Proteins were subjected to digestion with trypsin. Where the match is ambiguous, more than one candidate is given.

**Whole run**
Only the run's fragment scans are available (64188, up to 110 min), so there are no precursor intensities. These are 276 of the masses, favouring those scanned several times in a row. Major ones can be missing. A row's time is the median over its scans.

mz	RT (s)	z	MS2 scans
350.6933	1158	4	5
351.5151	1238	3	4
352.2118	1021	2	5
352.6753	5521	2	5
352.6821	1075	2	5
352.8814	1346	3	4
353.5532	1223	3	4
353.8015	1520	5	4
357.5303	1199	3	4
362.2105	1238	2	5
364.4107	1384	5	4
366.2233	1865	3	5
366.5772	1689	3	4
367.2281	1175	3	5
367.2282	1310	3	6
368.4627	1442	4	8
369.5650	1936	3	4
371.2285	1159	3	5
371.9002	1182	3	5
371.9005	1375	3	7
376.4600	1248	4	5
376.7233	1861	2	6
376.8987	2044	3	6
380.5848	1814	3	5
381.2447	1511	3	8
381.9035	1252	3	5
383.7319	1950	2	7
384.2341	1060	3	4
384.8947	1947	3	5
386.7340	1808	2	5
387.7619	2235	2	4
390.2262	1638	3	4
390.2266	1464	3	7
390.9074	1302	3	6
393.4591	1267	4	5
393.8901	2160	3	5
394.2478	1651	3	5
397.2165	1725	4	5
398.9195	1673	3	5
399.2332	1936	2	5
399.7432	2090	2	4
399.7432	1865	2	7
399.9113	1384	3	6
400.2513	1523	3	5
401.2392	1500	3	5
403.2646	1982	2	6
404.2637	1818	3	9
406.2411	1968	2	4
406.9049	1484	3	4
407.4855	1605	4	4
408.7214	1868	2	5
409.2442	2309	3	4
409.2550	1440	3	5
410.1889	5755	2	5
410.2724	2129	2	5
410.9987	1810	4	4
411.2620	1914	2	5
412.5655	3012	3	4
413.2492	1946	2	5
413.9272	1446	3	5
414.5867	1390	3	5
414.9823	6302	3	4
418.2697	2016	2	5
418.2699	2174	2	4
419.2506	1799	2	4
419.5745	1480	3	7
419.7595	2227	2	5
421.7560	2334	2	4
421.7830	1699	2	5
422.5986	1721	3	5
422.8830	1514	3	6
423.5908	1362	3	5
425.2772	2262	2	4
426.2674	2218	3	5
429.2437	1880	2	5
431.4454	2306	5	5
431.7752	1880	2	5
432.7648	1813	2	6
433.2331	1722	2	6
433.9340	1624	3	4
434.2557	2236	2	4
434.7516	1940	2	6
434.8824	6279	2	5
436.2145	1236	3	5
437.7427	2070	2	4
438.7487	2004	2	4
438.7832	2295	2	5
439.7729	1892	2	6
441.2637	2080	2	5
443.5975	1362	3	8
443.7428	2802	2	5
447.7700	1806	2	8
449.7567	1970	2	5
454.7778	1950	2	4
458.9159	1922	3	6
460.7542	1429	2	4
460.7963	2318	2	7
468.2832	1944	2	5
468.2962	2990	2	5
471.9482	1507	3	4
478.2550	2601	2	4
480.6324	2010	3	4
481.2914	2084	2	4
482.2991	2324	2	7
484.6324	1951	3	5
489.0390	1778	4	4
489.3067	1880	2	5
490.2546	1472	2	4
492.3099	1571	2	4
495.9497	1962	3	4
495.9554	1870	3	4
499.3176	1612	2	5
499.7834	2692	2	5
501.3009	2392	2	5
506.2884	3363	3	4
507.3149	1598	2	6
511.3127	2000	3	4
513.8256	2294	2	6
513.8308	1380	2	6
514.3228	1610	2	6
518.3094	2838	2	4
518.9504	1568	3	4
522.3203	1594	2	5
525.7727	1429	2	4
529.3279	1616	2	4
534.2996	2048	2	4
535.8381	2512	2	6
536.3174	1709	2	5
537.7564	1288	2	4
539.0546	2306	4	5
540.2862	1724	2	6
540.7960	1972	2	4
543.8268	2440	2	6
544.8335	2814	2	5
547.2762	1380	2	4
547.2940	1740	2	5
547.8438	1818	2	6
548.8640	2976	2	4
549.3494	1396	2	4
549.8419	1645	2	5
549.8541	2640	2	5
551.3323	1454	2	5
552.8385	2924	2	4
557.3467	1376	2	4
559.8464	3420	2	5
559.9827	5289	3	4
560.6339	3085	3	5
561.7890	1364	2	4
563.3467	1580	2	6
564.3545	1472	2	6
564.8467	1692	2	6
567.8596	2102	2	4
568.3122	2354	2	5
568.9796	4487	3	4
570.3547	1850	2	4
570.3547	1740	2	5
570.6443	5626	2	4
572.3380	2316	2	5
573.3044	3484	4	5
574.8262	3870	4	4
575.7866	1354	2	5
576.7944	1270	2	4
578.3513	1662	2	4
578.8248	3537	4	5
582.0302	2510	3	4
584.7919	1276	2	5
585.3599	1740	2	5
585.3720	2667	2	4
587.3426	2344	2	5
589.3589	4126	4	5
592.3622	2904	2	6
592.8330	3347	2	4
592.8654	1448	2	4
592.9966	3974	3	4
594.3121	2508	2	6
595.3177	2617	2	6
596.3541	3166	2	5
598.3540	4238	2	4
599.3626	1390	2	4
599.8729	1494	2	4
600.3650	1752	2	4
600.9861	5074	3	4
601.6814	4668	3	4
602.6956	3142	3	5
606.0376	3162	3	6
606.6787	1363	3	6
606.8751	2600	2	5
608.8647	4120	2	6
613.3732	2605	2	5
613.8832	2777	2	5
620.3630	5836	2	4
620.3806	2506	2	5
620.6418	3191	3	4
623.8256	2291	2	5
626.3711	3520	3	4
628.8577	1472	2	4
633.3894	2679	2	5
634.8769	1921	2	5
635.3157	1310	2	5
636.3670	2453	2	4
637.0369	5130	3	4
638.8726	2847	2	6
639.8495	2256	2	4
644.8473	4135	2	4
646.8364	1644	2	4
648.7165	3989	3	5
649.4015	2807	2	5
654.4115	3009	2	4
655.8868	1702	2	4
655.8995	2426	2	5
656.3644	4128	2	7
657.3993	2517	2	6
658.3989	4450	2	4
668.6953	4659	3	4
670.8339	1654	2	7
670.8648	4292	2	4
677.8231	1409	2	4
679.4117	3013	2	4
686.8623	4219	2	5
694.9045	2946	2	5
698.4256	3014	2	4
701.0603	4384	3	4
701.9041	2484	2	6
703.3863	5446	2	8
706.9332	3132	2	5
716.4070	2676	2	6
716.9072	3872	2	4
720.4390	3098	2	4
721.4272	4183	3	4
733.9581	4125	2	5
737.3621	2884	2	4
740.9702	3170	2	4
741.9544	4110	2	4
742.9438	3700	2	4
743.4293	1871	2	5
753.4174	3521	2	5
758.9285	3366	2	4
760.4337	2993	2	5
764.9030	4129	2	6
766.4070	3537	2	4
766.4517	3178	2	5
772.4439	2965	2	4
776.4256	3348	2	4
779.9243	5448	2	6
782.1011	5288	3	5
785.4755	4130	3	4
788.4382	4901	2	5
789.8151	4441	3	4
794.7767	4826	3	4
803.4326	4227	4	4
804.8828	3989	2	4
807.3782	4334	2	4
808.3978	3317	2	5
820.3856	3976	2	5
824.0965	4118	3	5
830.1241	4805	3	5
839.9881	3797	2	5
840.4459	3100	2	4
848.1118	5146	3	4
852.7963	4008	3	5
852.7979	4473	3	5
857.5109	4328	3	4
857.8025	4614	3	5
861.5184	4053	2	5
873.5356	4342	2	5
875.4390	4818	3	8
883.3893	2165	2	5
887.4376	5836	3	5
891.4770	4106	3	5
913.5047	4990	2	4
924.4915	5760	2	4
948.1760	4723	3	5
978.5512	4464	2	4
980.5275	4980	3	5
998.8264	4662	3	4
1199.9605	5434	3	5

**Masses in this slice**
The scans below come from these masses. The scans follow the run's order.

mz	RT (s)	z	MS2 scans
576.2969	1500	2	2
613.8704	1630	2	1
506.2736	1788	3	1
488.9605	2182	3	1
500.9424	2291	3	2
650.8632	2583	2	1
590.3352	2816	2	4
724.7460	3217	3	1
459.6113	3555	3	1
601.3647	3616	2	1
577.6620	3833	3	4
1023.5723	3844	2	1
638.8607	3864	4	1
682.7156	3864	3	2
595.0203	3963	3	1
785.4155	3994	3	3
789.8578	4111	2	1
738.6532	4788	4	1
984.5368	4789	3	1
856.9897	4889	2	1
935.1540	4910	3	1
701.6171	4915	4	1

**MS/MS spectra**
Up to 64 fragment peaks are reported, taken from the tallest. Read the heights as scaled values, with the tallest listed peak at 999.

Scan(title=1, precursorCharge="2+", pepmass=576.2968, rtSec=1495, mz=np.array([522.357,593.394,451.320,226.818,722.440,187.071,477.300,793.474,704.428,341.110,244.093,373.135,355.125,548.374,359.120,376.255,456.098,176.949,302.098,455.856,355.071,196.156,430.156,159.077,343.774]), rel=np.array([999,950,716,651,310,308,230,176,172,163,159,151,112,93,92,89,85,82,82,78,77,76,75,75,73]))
Fragment annotation: 522.357 -> y2, 593.394 -> y3, 451.320 -> y1, 722.440 -> y4, 187.071 -> b2, 793.474 -> y5, 704.428 -> y4-H2O, 341.110 -> b4-H2O, 244.093 -> b3, 373.135 -> EGDA internal, 359.120 -> b4, 302.098 -> EGD internal, 430.156 -> b5, 159.077 -> a2
Plausible peptides:
1) GEGDAEAAK(tmtpro) | 0.99

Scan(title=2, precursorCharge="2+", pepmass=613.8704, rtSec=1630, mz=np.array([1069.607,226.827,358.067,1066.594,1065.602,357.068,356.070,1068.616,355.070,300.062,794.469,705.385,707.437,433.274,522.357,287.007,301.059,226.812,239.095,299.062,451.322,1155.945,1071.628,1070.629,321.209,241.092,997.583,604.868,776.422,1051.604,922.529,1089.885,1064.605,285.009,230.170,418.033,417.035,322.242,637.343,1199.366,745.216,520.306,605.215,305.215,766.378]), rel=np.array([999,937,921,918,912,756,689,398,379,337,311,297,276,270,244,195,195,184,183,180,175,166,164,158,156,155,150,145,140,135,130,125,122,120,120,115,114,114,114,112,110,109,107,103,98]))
Fragment annotation: 794.469 -> y5, 705.385 -> b5, 707.437 -> y4, 433.274 -> b2, 522.357 -> y2, 451.322 -> y1, 604.868 -> prec-H2O++, 776.422 -> b6, 520.306 -> b3, 305.215 -> tag ion
Plausible peptides:
1) (tmtpro)-AGSQGAK(tmtpro) | 0.85

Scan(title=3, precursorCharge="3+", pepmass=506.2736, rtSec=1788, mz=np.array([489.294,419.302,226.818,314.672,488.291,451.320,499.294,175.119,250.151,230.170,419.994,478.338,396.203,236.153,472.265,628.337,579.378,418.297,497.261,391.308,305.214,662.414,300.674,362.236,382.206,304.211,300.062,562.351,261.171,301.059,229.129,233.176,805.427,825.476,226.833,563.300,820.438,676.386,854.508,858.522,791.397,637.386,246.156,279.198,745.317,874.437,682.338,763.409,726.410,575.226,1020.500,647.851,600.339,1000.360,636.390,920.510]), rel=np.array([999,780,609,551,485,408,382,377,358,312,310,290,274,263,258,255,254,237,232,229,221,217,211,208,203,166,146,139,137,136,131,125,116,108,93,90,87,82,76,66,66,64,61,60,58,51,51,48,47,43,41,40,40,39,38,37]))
Fragment annotation: 314.672 -> b3++, 451.320 -> y1, 499.294 -> b2, 250.151 -> b2++, 396.203 -> b4++, 628.337 -> b3, 579.378 -> y2, 305.214 -> tag ion, 662.414 -> y3-CH4SO, 362.236 -> b1, 562.351 -> y2-NH3, 825.476 -> y4-CH4SO, 791.397 -> b4, 874.437 -> b5-CH4SO, 763.409 -> a4, 726.410 -> y3, 600.339 -> a3
Plausible peptides:
1) (tmtpro)-GHEYM(ox)QK(tmtpro) | 0.99

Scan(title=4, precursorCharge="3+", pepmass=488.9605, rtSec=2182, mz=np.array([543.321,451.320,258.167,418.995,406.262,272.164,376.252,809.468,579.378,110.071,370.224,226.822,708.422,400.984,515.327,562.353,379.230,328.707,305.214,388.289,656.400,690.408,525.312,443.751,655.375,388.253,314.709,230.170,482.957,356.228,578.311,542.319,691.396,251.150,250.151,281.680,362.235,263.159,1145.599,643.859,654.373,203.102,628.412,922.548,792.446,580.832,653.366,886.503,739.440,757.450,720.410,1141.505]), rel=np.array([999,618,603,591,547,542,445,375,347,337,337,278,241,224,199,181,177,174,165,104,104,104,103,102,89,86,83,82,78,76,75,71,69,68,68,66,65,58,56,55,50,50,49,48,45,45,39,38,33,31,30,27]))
Fragment annotation: 543.321 -> b2, 451.320 -> y1, 406.262 -> b1, 272.164 -> b2++, 809.468 -> y4, 579.378 -> y2, 110.071 -> imm H, 370.224 -> b4-H2O++, 708.422 -> y3, 515.327 -> a2, 562.353 -> y2-NH3, 379.230 -> b4++, 328.707 -> b3++, 305.214 -> tag ion, 656.400 -> b3, 690.408 -> y3-H2O, 525.312 -> b2-H2O, 443.751 -> b5++, 482.957 -> prec-H2O+++, 691.396 -> y3-NH3, 251.150 -> HL internal, 281.680 -> y2-NH3++, 263.159 -> b2-H2O++, 628.412 -> a3, 922.548 -> y5, 792.446 -> y4-NH3, 886.503 -> b5, 739.440 -> b4-H2O, 757.450 -> b4
Plausible peptides:
1) (tmtpro)-THLTEQK(tmtpro) | 0.99

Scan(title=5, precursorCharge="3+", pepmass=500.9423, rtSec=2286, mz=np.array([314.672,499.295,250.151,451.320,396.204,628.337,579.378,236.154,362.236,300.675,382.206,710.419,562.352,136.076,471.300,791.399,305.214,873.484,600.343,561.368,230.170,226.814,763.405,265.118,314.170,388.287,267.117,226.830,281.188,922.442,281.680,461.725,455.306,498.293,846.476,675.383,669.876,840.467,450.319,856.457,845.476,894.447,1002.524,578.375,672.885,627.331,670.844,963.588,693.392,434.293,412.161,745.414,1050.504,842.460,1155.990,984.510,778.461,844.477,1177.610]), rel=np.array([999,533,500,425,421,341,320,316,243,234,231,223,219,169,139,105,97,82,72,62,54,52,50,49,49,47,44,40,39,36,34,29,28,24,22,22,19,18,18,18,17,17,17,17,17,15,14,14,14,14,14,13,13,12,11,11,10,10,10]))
Relative to scan 3, this peptide measures about 15.99 Da lighter. The peaks in common include scan 3's b2, b2++, b3, b3++, b4, b4++, y1 and y2. Shifted by that mass: scan 3's y3 to 710.419.
Fragment annotation: 314.672 -> b3++, 499.295 -> b2, 250.151 -> b2++, 451.320 -> y1, 396.204 -> b4++, 628.337 -> b3, 579.378 -> y2, 362.236 -> b1, 710.419 -> y3, 562.352 -> y2-NH3, 136.076 -> imm Y, 471.300 -> a2, 791.399 -> b4, 305.214 -> tag ion, 873.484 -> y4, 600.343 -> a3, 561.368 -> y2-H2O, 763.405 -> a4, 922.442 -> b5, 281.680 -> y2-NH3++, 461.725 -> b5++, 856.457 -> y4-NH3, 894.447 -> a5, 1002.524 -> y5, 693.392 -> y3-NH3, 434.293 -> y1-NH3, 1050.504 -> b6, 984.510 -> y5-H2O
Plausible peptides:
1) (tmtpro)-GHEYMQK(tmtpro) | 0.99

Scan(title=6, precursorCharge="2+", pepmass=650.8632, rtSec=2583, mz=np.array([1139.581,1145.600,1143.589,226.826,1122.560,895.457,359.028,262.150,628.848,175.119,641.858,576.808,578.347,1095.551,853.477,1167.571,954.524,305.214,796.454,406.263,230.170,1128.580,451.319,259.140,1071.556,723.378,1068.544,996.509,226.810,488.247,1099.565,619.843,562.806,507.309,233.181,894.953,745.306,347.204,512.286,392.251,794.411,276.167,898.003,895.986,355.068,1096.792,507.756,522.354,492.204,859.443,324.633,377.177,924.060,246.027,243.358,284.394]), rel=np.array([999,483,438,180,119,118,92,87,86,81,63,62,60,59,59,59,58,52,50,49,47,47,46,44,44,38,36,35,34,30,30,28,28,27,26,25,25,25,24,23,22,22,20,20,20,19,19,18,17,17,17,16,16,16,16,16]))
Fragment annotation: 895.457 -> y9, 175.119 -> y1, 641.858 -> prec-H2O++, 578.347 -> b3, 853.477 -> b6, 954.524 -> b7, 305.214 -> tag ion, 796.454 -> b5, 406.263 -> b1, 259.140 -> y2-NH3, 723.378 -> y7, 488.247 -> y5-NH3, 507.309 -> b2, 347.204 -> y3, 794.411 -> y8, 276.167 -> y2
Plausible peptides:
1) (tmtpro)-TTAAFGTATR | 0.99

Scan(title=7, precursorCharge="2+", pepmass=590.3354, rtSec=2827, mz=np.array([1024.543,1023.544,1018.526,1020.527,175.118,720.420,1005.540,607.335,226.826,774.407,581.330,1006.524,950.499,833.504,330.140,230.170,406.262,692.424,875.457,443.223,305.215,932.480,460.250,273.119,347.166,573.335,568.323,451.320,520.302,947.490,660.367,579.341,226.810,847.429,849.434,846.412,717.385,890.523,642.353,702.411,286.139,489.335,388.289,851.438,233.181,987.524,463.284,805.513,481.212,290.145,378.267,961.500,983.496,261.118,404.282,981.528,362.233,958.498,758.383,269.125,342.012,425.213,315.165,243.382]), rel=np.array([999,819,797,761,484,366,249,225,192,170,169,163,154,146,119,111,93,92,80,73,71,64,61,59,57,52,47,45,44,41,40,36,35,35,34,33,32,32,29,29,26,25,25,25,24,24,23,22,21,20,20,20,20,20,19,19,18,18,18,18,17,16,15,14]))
Fragment annotation: 175.118 -> y1, 720.420 -> b5, 607.335 -> b4, 774.407 -> y8, 581.330 -> prec-H2O++, 833.504 -> b6, 330.140 -> y3-NH3, 406.262 -> b1, 692.424 -> a5, 443.223 -> y4-NH3, 305.215 -> tag ion, 460.250 -> y4, 273.119 -> y2-NH3, 347.166 -> y3, 573.335 -> y5, 520.302 -> b3, 660.367 -> y6, 579.341 -> a4, 717.385 -> y7, 890.523 -> b7, 642.353 -> y6-H2O, 702.411 -> b5-H2O, 286.139 -> LGD internal, 463.284 -> b2, 805.513 -> a6, 290.145 -> y2, 378.267 -> a1, 315.165 -> GGSL internal
Plausible peptides:
1) (tmtpro)-TGGSLLGDR | 0.99

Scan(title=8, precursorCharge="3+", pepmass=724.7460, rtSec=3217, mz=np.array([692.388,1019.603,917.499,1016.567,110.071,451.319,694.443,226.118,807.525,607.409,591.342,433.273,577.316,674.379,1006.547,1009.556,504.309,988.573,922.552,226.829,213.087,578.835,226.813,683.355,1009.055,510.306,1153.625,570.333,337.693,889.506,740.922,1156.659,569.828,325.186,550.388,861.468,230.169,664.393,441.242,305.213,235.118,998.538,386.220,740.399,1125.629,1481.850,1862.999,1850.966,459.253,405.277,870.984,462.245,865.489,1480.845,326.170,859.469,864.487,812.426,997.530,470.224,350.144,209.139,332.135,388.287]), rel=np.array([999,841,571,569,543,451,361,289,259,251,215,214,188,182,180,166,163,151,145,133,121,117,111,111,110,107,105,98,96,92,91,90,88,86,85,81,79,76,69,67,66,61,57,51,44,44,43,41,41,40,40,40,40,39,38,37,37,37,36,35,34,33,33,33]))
Fragment annotation: 692.388 -> b4, 1019.603 -> y7, 917.499 -> b6, 1016.567 -> b7, 110.071 -> imm H, 451.319 -> y1, 694.443 -> y4, 226.118 -> PQ internal, 807.525 -> y5, 607.409 -> y3, 591.342 -> b3, 433.273 -> b1, 577.316 -> b8++, 674.379 -> b4-H2O, 504.309 -> b2, 988.573 -> a7, 922.552 -> y6, 213.087 -> PD internal, 578.835 -> y8++, 683.355 -> b10++, 510.306 -> y7++, 1153.625 -> b8, 570.333 -> y8-H2O++ M+1, 889.506 -> a6, 740.922 -> y11++, 1156.659 -> y8, 569.828 -> y8-H2O++, 325.186 -> PQV internal, 550.388 -> y2, 664.393 -> a4, 305.213 -> tag ion, 235.118 -> HP internal, 1125.629 -> a8, 1481.850 -> y11 M+1, 405.277 -> a1, 462.245 -> PQVH internal, 1480.845 -> y11, 326.170 -> PDL internal, 470.224 -> PDLSG internal, 350.144 -> HPD internal
Plausible peptides:
1) (tmtpro)-QASTPQVHPDLSGVK(tmtpro) | 0.99

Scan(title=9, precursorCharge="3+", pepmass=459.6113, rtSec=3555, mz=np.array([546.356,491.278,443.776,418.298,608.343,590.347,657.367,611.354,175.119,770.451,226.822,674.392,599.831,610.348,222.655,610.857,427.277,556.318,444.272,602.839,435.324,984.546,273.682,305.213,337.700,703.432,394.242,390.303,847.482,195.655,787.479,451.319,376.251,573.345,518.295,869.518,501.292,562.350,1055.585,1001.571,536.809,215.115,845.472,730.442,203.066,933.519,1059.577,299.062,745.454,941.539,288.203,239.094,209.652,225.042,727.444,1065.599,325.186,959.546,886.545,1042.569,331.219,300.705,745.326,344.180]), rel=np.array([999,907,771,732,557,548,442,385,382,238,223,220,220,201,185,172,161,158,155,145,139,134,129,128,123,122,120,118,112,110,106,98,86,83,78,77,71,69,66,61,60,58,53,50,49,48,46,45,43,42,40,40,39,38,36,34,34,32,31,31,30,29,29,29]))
Fragment annotation: 491.278 -> b2, 443.776 -> y7++, 590.347 -> b3, 657.367 -> y5-NH3, 175.119 -> y1, 770.451 -> y6-NH3, 674.392 -> y5, 222.655 -> y3++, 427.277 -> y3-NH3, 556.318 -> y4-NH3, 984.546 -> y8-NH3, 305.213 -> tag ion, 337.700 -> y5++, 703.432 -> b4, 394.242 -> y6++, 787.479 -> y6, 376.251 -> b1, 573.345 -> y4, 869.518 -> y7-NH3, 501.292 -> y8++, 562.350 -> a3, 1001.571 -> y8, 933.519 -> b6, 886.545 -> y7, 331.219 -> y2, 344.180 -> LTE internal
Plausible peptides:
1) (tmtpro)-ADVLTELRR | 0.99

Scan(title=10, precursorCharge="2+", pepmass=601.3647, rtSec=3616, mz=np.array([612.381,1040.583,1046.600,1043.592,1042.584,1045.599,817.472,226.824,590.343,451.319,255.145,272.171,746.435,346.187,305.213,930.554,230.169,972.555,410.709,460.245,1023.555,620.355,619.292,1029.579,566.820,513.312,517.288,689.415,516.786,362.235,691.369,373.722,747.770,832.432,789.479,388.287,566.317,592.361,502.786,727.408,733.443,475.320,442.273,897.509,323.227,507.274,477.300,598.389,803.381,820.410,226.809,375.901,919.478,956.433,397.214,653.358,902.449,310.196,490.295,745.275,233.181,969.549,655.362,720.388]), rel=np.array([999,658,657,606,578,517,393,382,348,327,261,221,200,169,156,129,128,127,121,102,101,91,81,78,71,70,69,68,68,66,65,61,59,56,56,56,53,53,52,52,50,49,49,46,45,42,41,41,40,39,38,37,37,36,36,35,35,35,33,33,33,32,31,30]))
Fragment annotation: 612.381 -> y6, 817.472 -> b6, 590.343 -> b3, 255.145 -> y2-NH3, 272.171 -> y2, 746.435 -> b5, 305.213 -> tag ion, 930.554 -> b7, 513.312 -> y5, 689.415 -> b4, 362.235 -> b1, 789.479 -> a6, 592.361 -> prec-H2O++, 727.408 -> y7, 475.320 -> b2
Plausible peptides:
1) (tmtpro)-GIDVGAIPR | 0.99

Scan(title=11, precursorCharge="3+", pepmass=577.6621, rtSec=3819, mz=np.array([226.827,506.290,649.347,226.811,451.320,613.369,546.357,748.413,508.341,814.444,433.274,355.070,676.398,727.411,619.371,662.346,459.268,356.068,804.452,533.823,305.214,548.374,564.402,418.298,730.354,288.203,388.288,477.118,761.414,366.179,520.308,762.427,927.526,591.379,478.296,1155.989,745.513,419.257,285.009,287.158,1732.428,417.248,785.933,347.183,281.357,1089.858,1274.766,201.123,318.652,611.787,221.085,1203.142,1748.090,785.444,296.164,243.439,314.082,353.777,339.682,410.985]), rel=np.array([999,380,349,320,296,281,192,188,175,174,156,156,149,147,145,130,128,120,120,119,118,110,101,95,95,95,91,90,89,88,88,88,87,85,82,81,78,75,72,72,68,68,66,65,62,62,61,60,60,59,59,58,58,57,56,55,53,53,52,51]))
Fragment annotation: 506.290 -> b2, 613.369 -> y5, 814.444 -> y7, 676.398 -> b4, 727.411 -> y6, 619.371 -> b3, 804.452 -> b5, 305.214 -> tag ion, 288.203 -> y2, 927.526 -> y8, 591.379 -> a3, 478.296 -> a2, 419.257 -> b1, 417.248 -> y3
Plausible peptides:
1) (tmtpro)-NSIGQLSNPVQ(deam)IR | 0.98

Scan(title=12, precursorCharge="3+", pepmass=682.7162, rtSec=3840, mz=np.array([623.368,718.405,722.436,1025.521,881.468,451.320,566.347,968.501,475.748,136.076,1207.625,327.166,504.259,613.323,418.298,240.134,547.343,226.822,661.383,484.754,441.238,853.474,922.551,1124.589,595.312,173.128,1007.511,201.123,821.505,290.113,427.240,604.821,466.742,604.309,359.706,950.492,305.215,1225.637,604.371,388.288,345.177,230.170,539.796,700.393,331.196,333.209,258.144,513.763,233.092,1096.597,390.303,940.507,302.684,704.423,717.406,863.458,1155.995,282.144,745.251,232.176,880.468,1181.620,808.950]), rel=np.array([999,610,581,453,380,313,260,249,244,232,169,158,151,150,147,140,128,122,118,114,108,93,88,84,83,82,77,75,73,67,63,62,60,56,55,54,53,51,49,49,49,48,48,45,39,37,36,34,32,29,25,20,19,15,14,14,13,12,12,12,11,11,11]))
Fragment annotation: 623.368 -> y3, 718.405 -> b5, 722.436 -> y4, 1025.521 -> b8, 881.468 -> b6, 451.320 -> y1, 566.347 -> y2, 968.501 -> b7, 136.076 -> imm Y, 1207.625 -> b10-H2O, 418.298 -> b1, 240.134 -> GVT-H2O internal, 547.343 -> b2, 661.383 -> b4, 853.474 -> a6, 922.551 -> y6, 1124.589 -> b9, 173.128 -> VT-CO internal, 1007.511 -> b8-H2O, 201.123 -> VT internal, 821.505 -> y5, 950.492 -> b7-H2O, 305.215 -> tag ion, 1225.637 -> b10, 345.177 -> SGVT internal, 700.393 -> b5-H2O, 258.144 -> GVT internal, 1096.597 -> a9, 390.303 -> a1, 940.507 -> a7, 704.423 -> y4-H2O, 863.458 -> b6-H2O
Plausible peptides:
1) (tmtpro)-IEGGGYSGVTVVGDK(tmtpro) | 0.99

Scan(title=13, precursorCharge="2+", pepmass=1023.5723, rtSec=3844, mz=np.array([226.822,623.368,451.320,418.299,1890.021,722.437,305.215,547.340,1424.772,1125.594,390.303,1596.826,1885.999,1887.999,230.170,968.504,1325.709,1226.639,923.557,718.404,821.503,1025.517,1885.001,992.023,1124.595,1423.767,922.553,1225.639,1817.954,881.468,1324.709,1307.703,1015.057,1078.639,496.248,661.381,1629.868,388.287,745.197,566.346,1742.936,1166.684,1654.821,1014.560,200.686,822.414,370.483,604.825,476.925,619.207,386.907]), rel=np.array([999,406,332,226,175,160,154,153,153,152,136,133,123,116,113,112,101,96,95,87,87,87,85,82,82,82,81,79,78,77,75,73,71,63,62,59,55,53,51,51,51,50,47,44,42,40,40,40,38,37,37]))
The same neutral mass as scan 12, in a different charge state and at about the same time. Recurring here: scan 12's b9, b10, y1, y2, y3, y4, y5 and y6.
Fragment annotation: 623.368 -> y3, 451.320 -> y1, 418.299 -> b1, 722.437 -> y4, 305.215 -> tag ion, 547.340 -> b2, 1424.772 -> y12-H2O, 390.303 -> a1, 968.504 -> b7, 1325.709 -> b11 M+1, 1226.639 -> b10 M+1, 923.557 -> y6 M+1, 718.404 -> b5, 821.503 -> y5, 1025.517 -> b8, 1124.595 -> b9, 1423.767 -> b12, 922.553 -> y6, 1225.639 -> b10, 881.468 -> b6, 1324.709 -> b11, 1015.057 -> prec-NH3++, 1078.639 -> y8, 661.381 -> b4, 566.346 -> y2, 1014.560 -> prec-H2O++
Plausible peptides:
1) (tmtpro)-IEGGGYSGVTVVGDK(tmtpro) | 0.99

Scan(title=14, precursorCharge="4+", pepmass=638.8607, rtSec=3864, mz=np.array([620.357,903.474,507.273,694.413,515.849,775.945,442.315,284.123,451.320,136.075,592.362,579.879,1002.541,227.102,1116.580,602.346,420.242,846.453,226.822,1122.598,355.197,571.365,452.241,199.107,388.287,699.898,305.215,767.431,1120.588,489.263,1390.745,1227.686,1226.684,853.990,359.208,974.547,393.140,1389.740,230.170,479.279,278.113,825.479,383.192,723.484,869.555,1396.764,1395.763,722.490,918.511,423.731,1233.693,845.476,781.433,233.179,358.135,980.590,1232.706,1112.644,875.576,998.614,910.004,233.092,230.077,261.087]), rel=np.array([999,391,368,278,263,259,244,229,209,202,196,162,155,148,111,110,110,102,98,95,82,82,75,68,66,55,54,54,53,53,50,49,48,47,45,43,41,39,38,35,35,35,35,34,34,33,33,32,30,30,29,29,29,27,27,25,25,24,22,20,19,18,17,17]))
Fragment annotation: 620.357 -> b3, 903.474 -> b6, 507.273 -> b2, 694.413 -> y6++, 515.849 -> y3++, 775.945 -> y7++, 442.315 -> y2++, 284.123 -> PEG internal, 451.320 -> y1, 136.075 -> imm Y, 592.362 -> a3, 579.879 -> y4++, 1002.541 -> b7, 227.102 -> PE internal, 602.346 -> b3-H2O, 420.242 -> b1, 846.453 -> b5, 571.365 -> y4-NH3++, 199.107 -> PE-CO internal, 305.215 -> tag ion, 767.431 -> y7-NH3++, 489.263 -> b2-H2O, 853.990 -> y9++, 974.547 -> a7, 393.140 -> YND internal, 479.279 -> a2, 278.113 -> YN internal, 825.479 -> y8++, 383.192 -> PEGV internal, 918.511 -> y10++, 845.476 -> y9-NH3++, 358.135 -> NDQ internal, 910.004 -> y10-NH3++, 230.077 -> ND internal
Plausible peptides:
1) (tmtpro)-DSLPEGVYNDQFK(tmtpro)K(tmtpro) | 0.99

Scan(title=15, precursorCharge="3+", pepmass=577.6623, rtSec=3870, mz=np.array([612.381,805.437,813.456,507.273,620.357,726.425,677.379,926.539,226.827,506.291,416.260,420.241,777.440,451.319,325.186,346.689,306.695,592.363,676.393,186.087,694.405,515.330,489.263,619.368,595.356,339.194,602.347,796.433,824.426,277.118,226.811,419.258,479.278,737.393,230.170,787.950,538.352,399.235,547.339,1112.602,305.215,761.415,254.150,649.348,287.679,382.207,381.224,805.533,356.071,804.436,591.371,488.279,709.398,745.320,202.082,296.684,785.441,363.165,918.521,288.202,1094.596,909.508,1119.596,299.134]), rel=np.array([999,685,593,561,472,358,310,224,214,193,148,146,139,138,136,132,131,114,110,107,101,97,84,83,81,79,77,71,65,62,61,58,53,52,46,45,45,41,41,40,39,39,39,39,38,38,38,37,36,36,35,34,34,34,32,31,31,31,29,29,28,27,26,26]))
Fragment annotation: 612.381 -> y5, 805.437 -> b5, 813.456 -> y7, 507.273 -> b2, 620.357 -> b3, 726.425 -> y6, 677.379 -> b4, 926.539 -> y8, 416.260 -> y3, 420.241 -> b1, 777.440 -> a5, 325.186 -> PVQ internal, 306.695 -> y5++, 592.363 -> a3, 186.087 -> GQ internal, 515.330 -> y4, 489.263 -> b2-H2O, 595.356 -> y5-NH3, 602.347 -> b3-H2O, 796.433 -> y7-NH3, 479.278 -> a2, 399.235 -> y3-NH3, 305.215 -> tag ion, 709.398 -> y6-NH3, 202.082 -> SN internal, 918.521 -> b6, 288.202 -> y2, 1094.596 -> y10-NH3, 909.508 -> y8-NH3, 1119.596 -> b8, 299.134 -> SNP internal
Plausible peptides:
1) (tmtpro)-N(deam)SIGQLSNPVQIR | 0.90

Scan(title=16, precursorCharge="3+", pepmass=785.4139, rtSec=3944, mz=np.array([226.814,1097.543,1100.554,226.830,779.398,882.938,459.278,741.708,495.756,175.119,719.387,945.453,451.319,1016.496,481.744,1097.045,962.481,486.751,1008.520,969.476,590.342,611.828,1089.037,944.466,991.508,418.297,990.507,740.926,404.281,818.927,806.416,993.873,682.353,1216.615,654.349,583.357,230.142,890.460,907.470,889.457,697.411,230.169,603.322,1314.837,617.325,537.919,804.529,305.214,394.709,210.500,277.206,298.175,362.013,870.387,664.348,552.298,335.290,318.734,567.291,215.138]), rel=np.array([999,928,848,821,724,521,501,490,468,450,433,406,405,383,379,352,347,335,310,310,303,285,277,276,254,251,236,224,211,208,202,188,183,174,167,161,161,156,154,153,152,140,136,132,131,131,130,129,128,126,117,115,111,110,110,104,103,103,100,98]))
Fragment annotation: 779.398 -> prec-H2O+++, 882.938 -> y16++, 459.278 -> y3, 175.119 -> y1, 719.387 -> b4, 945.453 -> y8-NH3, 1016.496 -> y9-NH3, 481.744 -> y8++, 962.481 -> y8, 1008.520 -> b7, 590.342 -> b3, 944.466 -> y8-H2O, 991.508 -> b7-H2O M+1, 418.297 -> b1, 990.507 -> b7-H2O, 806.416 -> b5, 1216.615 -> y11-NH3, 230.142 -> y3++, 890.460 -> b6-H2O M+1, 907.470 -> b6, 889.457 -> b6-H2O, 617.325 -> y11++, 305.214 -> tag ion
Plausible peptides:
1) (tmtpro)-IGDESTTITVAPFGSDQRR | 0.99

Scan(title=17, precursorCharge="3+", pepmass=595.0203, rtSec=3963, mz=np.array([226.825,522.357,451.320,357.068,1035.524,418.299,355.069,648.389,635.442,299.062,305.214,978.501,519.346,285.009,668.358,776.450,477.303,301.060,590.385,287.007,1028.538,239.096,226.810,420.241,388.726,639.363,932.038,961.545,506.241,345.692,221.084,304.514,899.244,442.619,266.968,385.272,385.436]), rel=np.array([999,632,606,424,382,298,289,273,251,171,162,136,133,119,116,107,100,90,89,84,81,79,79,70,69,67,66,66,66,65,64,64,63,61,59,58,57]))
Fragment annotation: 522.357 -> y2, 451.320 -> y1, 1035.524 -> b7, 418.299 -> b1, 648.389 -> b3, 635.442 -> y3, 305.214 -> tag ion, 978.501 -> b6, 519.346 -> b2, 776.450 -> b4
Plausible peptides:
1) (tmtpro)-ITEQSDGLLAK(tmtpro) | 0.99

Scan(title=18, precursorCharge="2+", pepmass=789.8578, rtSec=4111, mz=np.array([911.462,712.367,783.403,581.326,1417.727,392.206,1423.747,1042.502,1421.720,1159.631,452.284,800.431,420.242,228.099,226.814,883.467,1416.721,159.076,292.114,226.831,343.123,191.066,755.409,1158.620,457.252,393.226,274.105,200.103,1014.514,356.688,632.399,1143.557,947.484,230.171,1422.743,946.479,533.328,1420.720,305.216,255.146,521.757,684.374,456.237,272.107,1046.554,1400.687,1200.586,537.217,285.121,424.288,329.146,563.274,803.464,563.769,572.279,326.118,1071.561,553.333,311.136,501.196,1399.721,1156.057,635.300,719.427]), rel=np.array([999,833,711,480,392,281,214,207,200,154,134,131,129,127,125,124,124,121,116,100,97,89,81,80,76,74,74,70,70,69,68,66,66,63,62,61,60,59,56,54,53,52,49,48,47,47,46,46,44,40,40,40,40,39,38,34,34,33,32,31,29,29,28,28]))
Fragment annotation: 911.462 -> b5, 712.367 -> b3, 783.403 -> b4, 581.326 -> b2, 1042.502 -> b6, 452.284 -> b1, 883.467 -> a5, 159.076 -> TG internal, 292.114 -> y3, 191.066 -> y2, 755.409 -> a4, 274.105 -> y3-H2O, 200.103 -> AQ internal, 1014.514 -> a6, 1143.557 -> b7, 305.216 -> tag ion, 684.374 -> a3, 537.217 -> y6, 424.288 -> a1, 553.333 -> a2
Plausible peptides:
1) (tmtpro)-FEMAQMTGSTGD | 0.99

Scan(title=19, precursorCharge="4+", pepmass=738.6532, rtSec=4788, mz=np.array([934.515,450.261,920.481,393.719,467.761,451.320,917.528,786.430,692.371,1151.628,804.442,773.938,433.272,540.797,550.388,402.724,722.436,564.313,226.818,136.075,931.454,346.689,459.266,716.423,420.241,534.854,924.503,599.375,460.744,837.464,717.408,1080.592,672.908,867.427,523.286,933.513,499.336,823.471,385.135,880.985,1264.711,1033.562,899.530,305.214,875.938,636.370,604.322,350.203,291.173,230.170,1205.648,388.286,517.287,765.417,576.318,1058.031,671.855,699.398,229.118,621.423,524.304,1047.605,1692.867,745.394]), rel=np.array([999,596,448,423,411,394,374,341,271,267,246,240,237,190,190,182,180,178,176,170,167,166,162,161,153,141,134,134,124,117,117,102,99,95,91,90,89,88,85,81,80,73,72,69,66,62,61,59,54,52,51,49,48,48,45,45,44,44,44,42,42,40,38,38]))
Fragment annotation: 920.481 -> b5, 451.320 -> y1, 692.371 -> b3, 773.938 -> y8++, 433.272 -> b1, 564.313 -> b2, 716.423 -> y7++, 534.854 -> y4++, 924.503 -> y11++, 599.375 -> y5++, 672.908 -> y6++, 499.336 -> y3++, 823.471 -> y9++, 880.985 -> y10++, 1033.562 -> b6, 305.214 -> tag ion, 765.417 -> y8-NH3++
Plausible peptides:
1) (tmtpro)-QMQLDLASDVDSFEANK(tmtpro)K(tmtpro) | 0.99

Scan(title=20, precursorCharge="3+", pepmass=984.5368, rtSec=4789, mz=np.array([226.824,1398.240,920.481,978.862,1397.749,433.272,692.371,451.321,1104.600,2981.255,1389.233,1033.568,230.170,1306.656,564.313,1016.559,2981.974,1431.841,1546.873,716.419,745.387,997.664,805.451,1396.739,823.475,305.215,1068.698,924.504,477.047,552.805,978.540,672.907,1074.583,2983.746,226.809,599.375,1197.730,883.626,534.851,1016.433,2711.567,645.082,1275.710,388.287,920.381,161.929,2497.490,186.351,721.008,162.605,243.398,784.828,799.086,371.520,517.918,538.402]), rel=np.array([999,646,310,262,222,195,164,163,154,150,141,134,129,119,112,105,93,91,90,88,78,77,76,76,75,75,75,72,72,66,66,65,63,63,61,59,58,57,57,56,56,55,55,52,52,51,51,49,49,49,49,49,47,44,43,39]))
Same neutral mass as scan 19, at another charge and at about the same time. Shared peaks include that scan's b6, y1, y4++, y5++, y6++, y7++, y9++ and y11++.
Fragment annotation: 920.481 -> b5, 978.862 -> prec-NH3+++, 433.272 -> b1, 692.371 -> b3, 451.321 -> y1, 1104.600 -> b7, 1033.568 -> b6, 1306.656 -> b9, 564.313 -> b2, 1016.559 -> y13++, 1431.841 -> y7, 1546.873 -> y8, 716.419 -> y7++, 997.664 -> y3, 805.451 -> b4, 823.475 -> y9++, 305.215 -> tag ion, 1068.698 -> y4, 924.504 -> y11++, 978.540 -> prec-H2O+++, 672.907 -> y6++, 599.375 -> y5++, 1197.730 -> y5, 883.626 -> y2, 534.851 -> y4++
Plausible peptides:
1) (tmtpro)-QMQLDLASDVDSFEANK(tmtpro)K(tmtpro) | 0.99

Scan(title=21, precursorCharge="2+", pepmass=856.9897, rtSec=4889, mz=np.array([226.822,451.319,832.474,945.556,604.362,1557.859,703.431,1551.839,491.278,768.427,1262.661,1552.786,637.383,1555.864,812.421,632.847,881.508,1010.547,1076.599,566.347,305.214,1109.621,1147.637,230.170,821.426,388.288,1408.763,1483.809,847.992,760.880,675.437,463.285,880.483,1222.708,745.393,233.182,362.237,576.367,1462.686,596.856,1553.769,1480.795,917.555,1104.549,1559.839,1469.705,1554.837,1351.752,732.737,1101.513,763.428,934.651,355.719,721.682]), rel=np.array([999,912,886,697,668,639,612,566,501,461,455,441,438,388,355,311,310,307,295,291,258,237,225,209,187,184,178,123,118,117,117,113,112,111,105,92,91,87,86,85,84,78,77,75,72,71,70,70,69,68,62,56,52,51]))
Fragment annotation: 451.319 -> y1, 832.474 -> b5, 945.556 -> b6, 604.362 -> b3, 703.431 -> b4, 491.278 -> b2, 768.427 -> y4, 1262.661 -> b9, 637.383 -> y3, 881.508 -> y5, 1010.547 -> y6, 1076.599 -> b7, 566.347 -> y2, 305.214 -> tag ion, 1109.621 -> y7, 1147.637 -> b8, 847.992 -> prec-H2O++, 675.437 -> a4, 463.285 -> a2, 1222.708 -> y8, 362.237 -> b1, 576.367 -> a3, 1351.752 -> y9
Plausible peptides:
1) (tmtpro)-GELVELMADK(tmtpro) | 0.99

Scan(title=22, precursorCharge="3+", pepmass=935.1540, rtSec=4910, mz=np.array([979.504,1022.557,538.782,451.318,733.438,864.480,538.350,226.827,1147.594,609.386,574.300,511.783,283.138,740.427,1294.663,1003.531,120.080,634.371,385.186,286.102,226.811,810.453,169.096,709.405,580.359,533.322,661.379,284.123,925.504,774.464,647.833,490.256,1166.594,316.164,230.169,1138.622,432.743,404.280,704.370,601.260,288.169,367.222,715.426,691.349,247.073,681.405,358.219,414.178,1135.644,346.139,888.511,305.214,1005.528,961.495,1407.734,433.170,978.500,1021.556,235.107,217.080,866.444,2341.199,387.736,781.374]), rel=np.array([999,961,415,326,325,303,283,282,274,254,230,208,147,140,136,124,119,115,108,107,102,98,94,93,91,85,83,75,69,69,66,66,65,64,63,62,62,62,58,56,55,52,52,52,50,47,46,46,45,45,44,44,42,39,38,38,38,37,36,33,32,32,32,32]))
Fragment annotation: 979.504 -> b6, 1022.557 -> y7, 451.318 -> y1, 733.438 -> b4, 864.480 -> b5, 538.350 -> y2, 1147.594 -> b8, 609.386 -> y3, 511.783 -> y7++, 283.138 -> PGQ internal, 740.427 -> y4, 1294.663 -> b9, 120.080 -> imm F, 634.371 -> b3, 169.096 -> PA internal, 533.322 -> b2, 284.123 -> DPA internal, 925.504 -> y6, 316.164 -> PAF internal, 404.280 -> b1, 715.426 -> b4-H2O, 247.073 -> MD internal, 414.178 -> PGQM internal, 1135.644 -> y8, 346.139 -> VMD internal, 305.214 -> tag ion, 1005.528 -> y7-NH3, 961.495 -> b6-H2O, 235.107 -> FS internal, 217.080 -> SE internal
Plausible peptides:
1) (tmtpro)-VETVMDPAFSESAIPGQMASK(tmtpro) | 0.99

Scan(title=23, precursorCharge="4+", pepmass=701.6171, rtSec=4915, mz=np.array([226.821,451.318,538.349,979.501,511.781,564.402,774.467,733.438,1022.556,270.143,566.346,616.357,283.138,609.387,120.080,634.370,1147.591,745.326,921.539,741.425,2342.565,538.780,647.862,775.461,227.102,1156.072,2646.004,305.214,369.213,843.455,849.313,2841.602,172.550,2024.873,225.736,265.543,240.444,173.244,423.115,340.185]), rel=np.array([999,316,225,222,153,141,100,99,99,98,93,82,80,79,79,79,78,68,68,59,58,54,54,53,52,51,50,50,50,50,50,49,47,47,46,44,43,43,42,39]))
Same neutral mass as scan 22, in a different charge state and at about the same time. Recurring here: that scan's b4, b6, b8, y1, y2, y3, y7 and y7++.
Fragment annotation: 451.318 -> y1, 538.349 -> y2, 979.501 -> b6, 511.781 -> y7++, 733.438 -> b4, 1022.556 -> y7, 616.357 -> b3-H2O, 283.138 -> PGQ internal, 609.387 -> y3, 120.080 -> imm F, 634.370 -> b3, 1147.591 -> b8, 305.214 -> tag ion, 369.213 -> SAIP internal
Plausible peptides:
1) (tmtpro)-VETVMDPAFSESAIPGQMASK(tmtpro) | 0.90

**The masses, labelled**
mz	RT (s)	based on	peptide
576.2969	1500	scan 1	GEGDAEAAK(tmtpro)
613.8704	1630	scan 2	(tmtpro)-AGSQGAK(tmtpro)
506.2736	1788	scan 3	(tmtpro)-GHEYM(ox)QK(tmtpro)
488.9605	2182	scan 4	(tmtpro)-THLTEQK(tmtpro)
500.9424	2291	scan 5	(tmtpro)-GHEYMQK(tmtpro)
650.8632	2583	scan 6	(tmtpro)-TTAAFGTATR
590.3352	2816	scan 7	(tmtpro)-TGGSLLGDR
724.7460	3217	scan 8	(tmtpro)-QASTPQVHPDLSGVK(tmtpro)
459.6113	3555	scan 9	(tmtpro)-ADVLTELRR
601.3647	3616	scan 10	(tmtpro)-GIDVGAIPR
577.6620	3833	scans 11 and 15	(tmtpro)-NSIGQLSNPVQ(deam)IR
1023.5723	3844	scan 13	(tmtpro)-IEGGGYSGVTVVGDK(tmtpro)
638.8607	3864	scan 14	(tmtpro)-DSLPEGVYNDQFK(tmtpro)K(tmtpro)
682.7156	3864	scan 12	(tmtpro)-IEGGGYSGVTVVGDK(tmtpro)
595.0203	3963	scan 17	(tmtpro)-ITEQSDGLLAK(tmtpro)
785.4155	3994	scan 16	(tmtpro)-IGDESTTITVAPFGSDQRR
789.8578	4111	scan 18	(tmtpro)-FEMAQMTGSTGD
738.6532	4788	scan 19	(tmtpro)-QMQLDLASDVDSFEANK(tmtpro)K(tmtpro)
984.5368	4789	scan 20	(tmtpro)-QMQLDLASDVDSFEANK(tmtpro)K(tmtpro)
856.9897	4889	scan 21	(tmtpro)-GELVELMADK(tmtpro)
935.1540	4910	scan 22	(tmtpro)-VETVMDPAFSESAIPGQMASK(tmtpro)
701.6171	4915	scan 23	(tmtpro)-VETVMDPAFSESAIPGQMASK(tmtpro)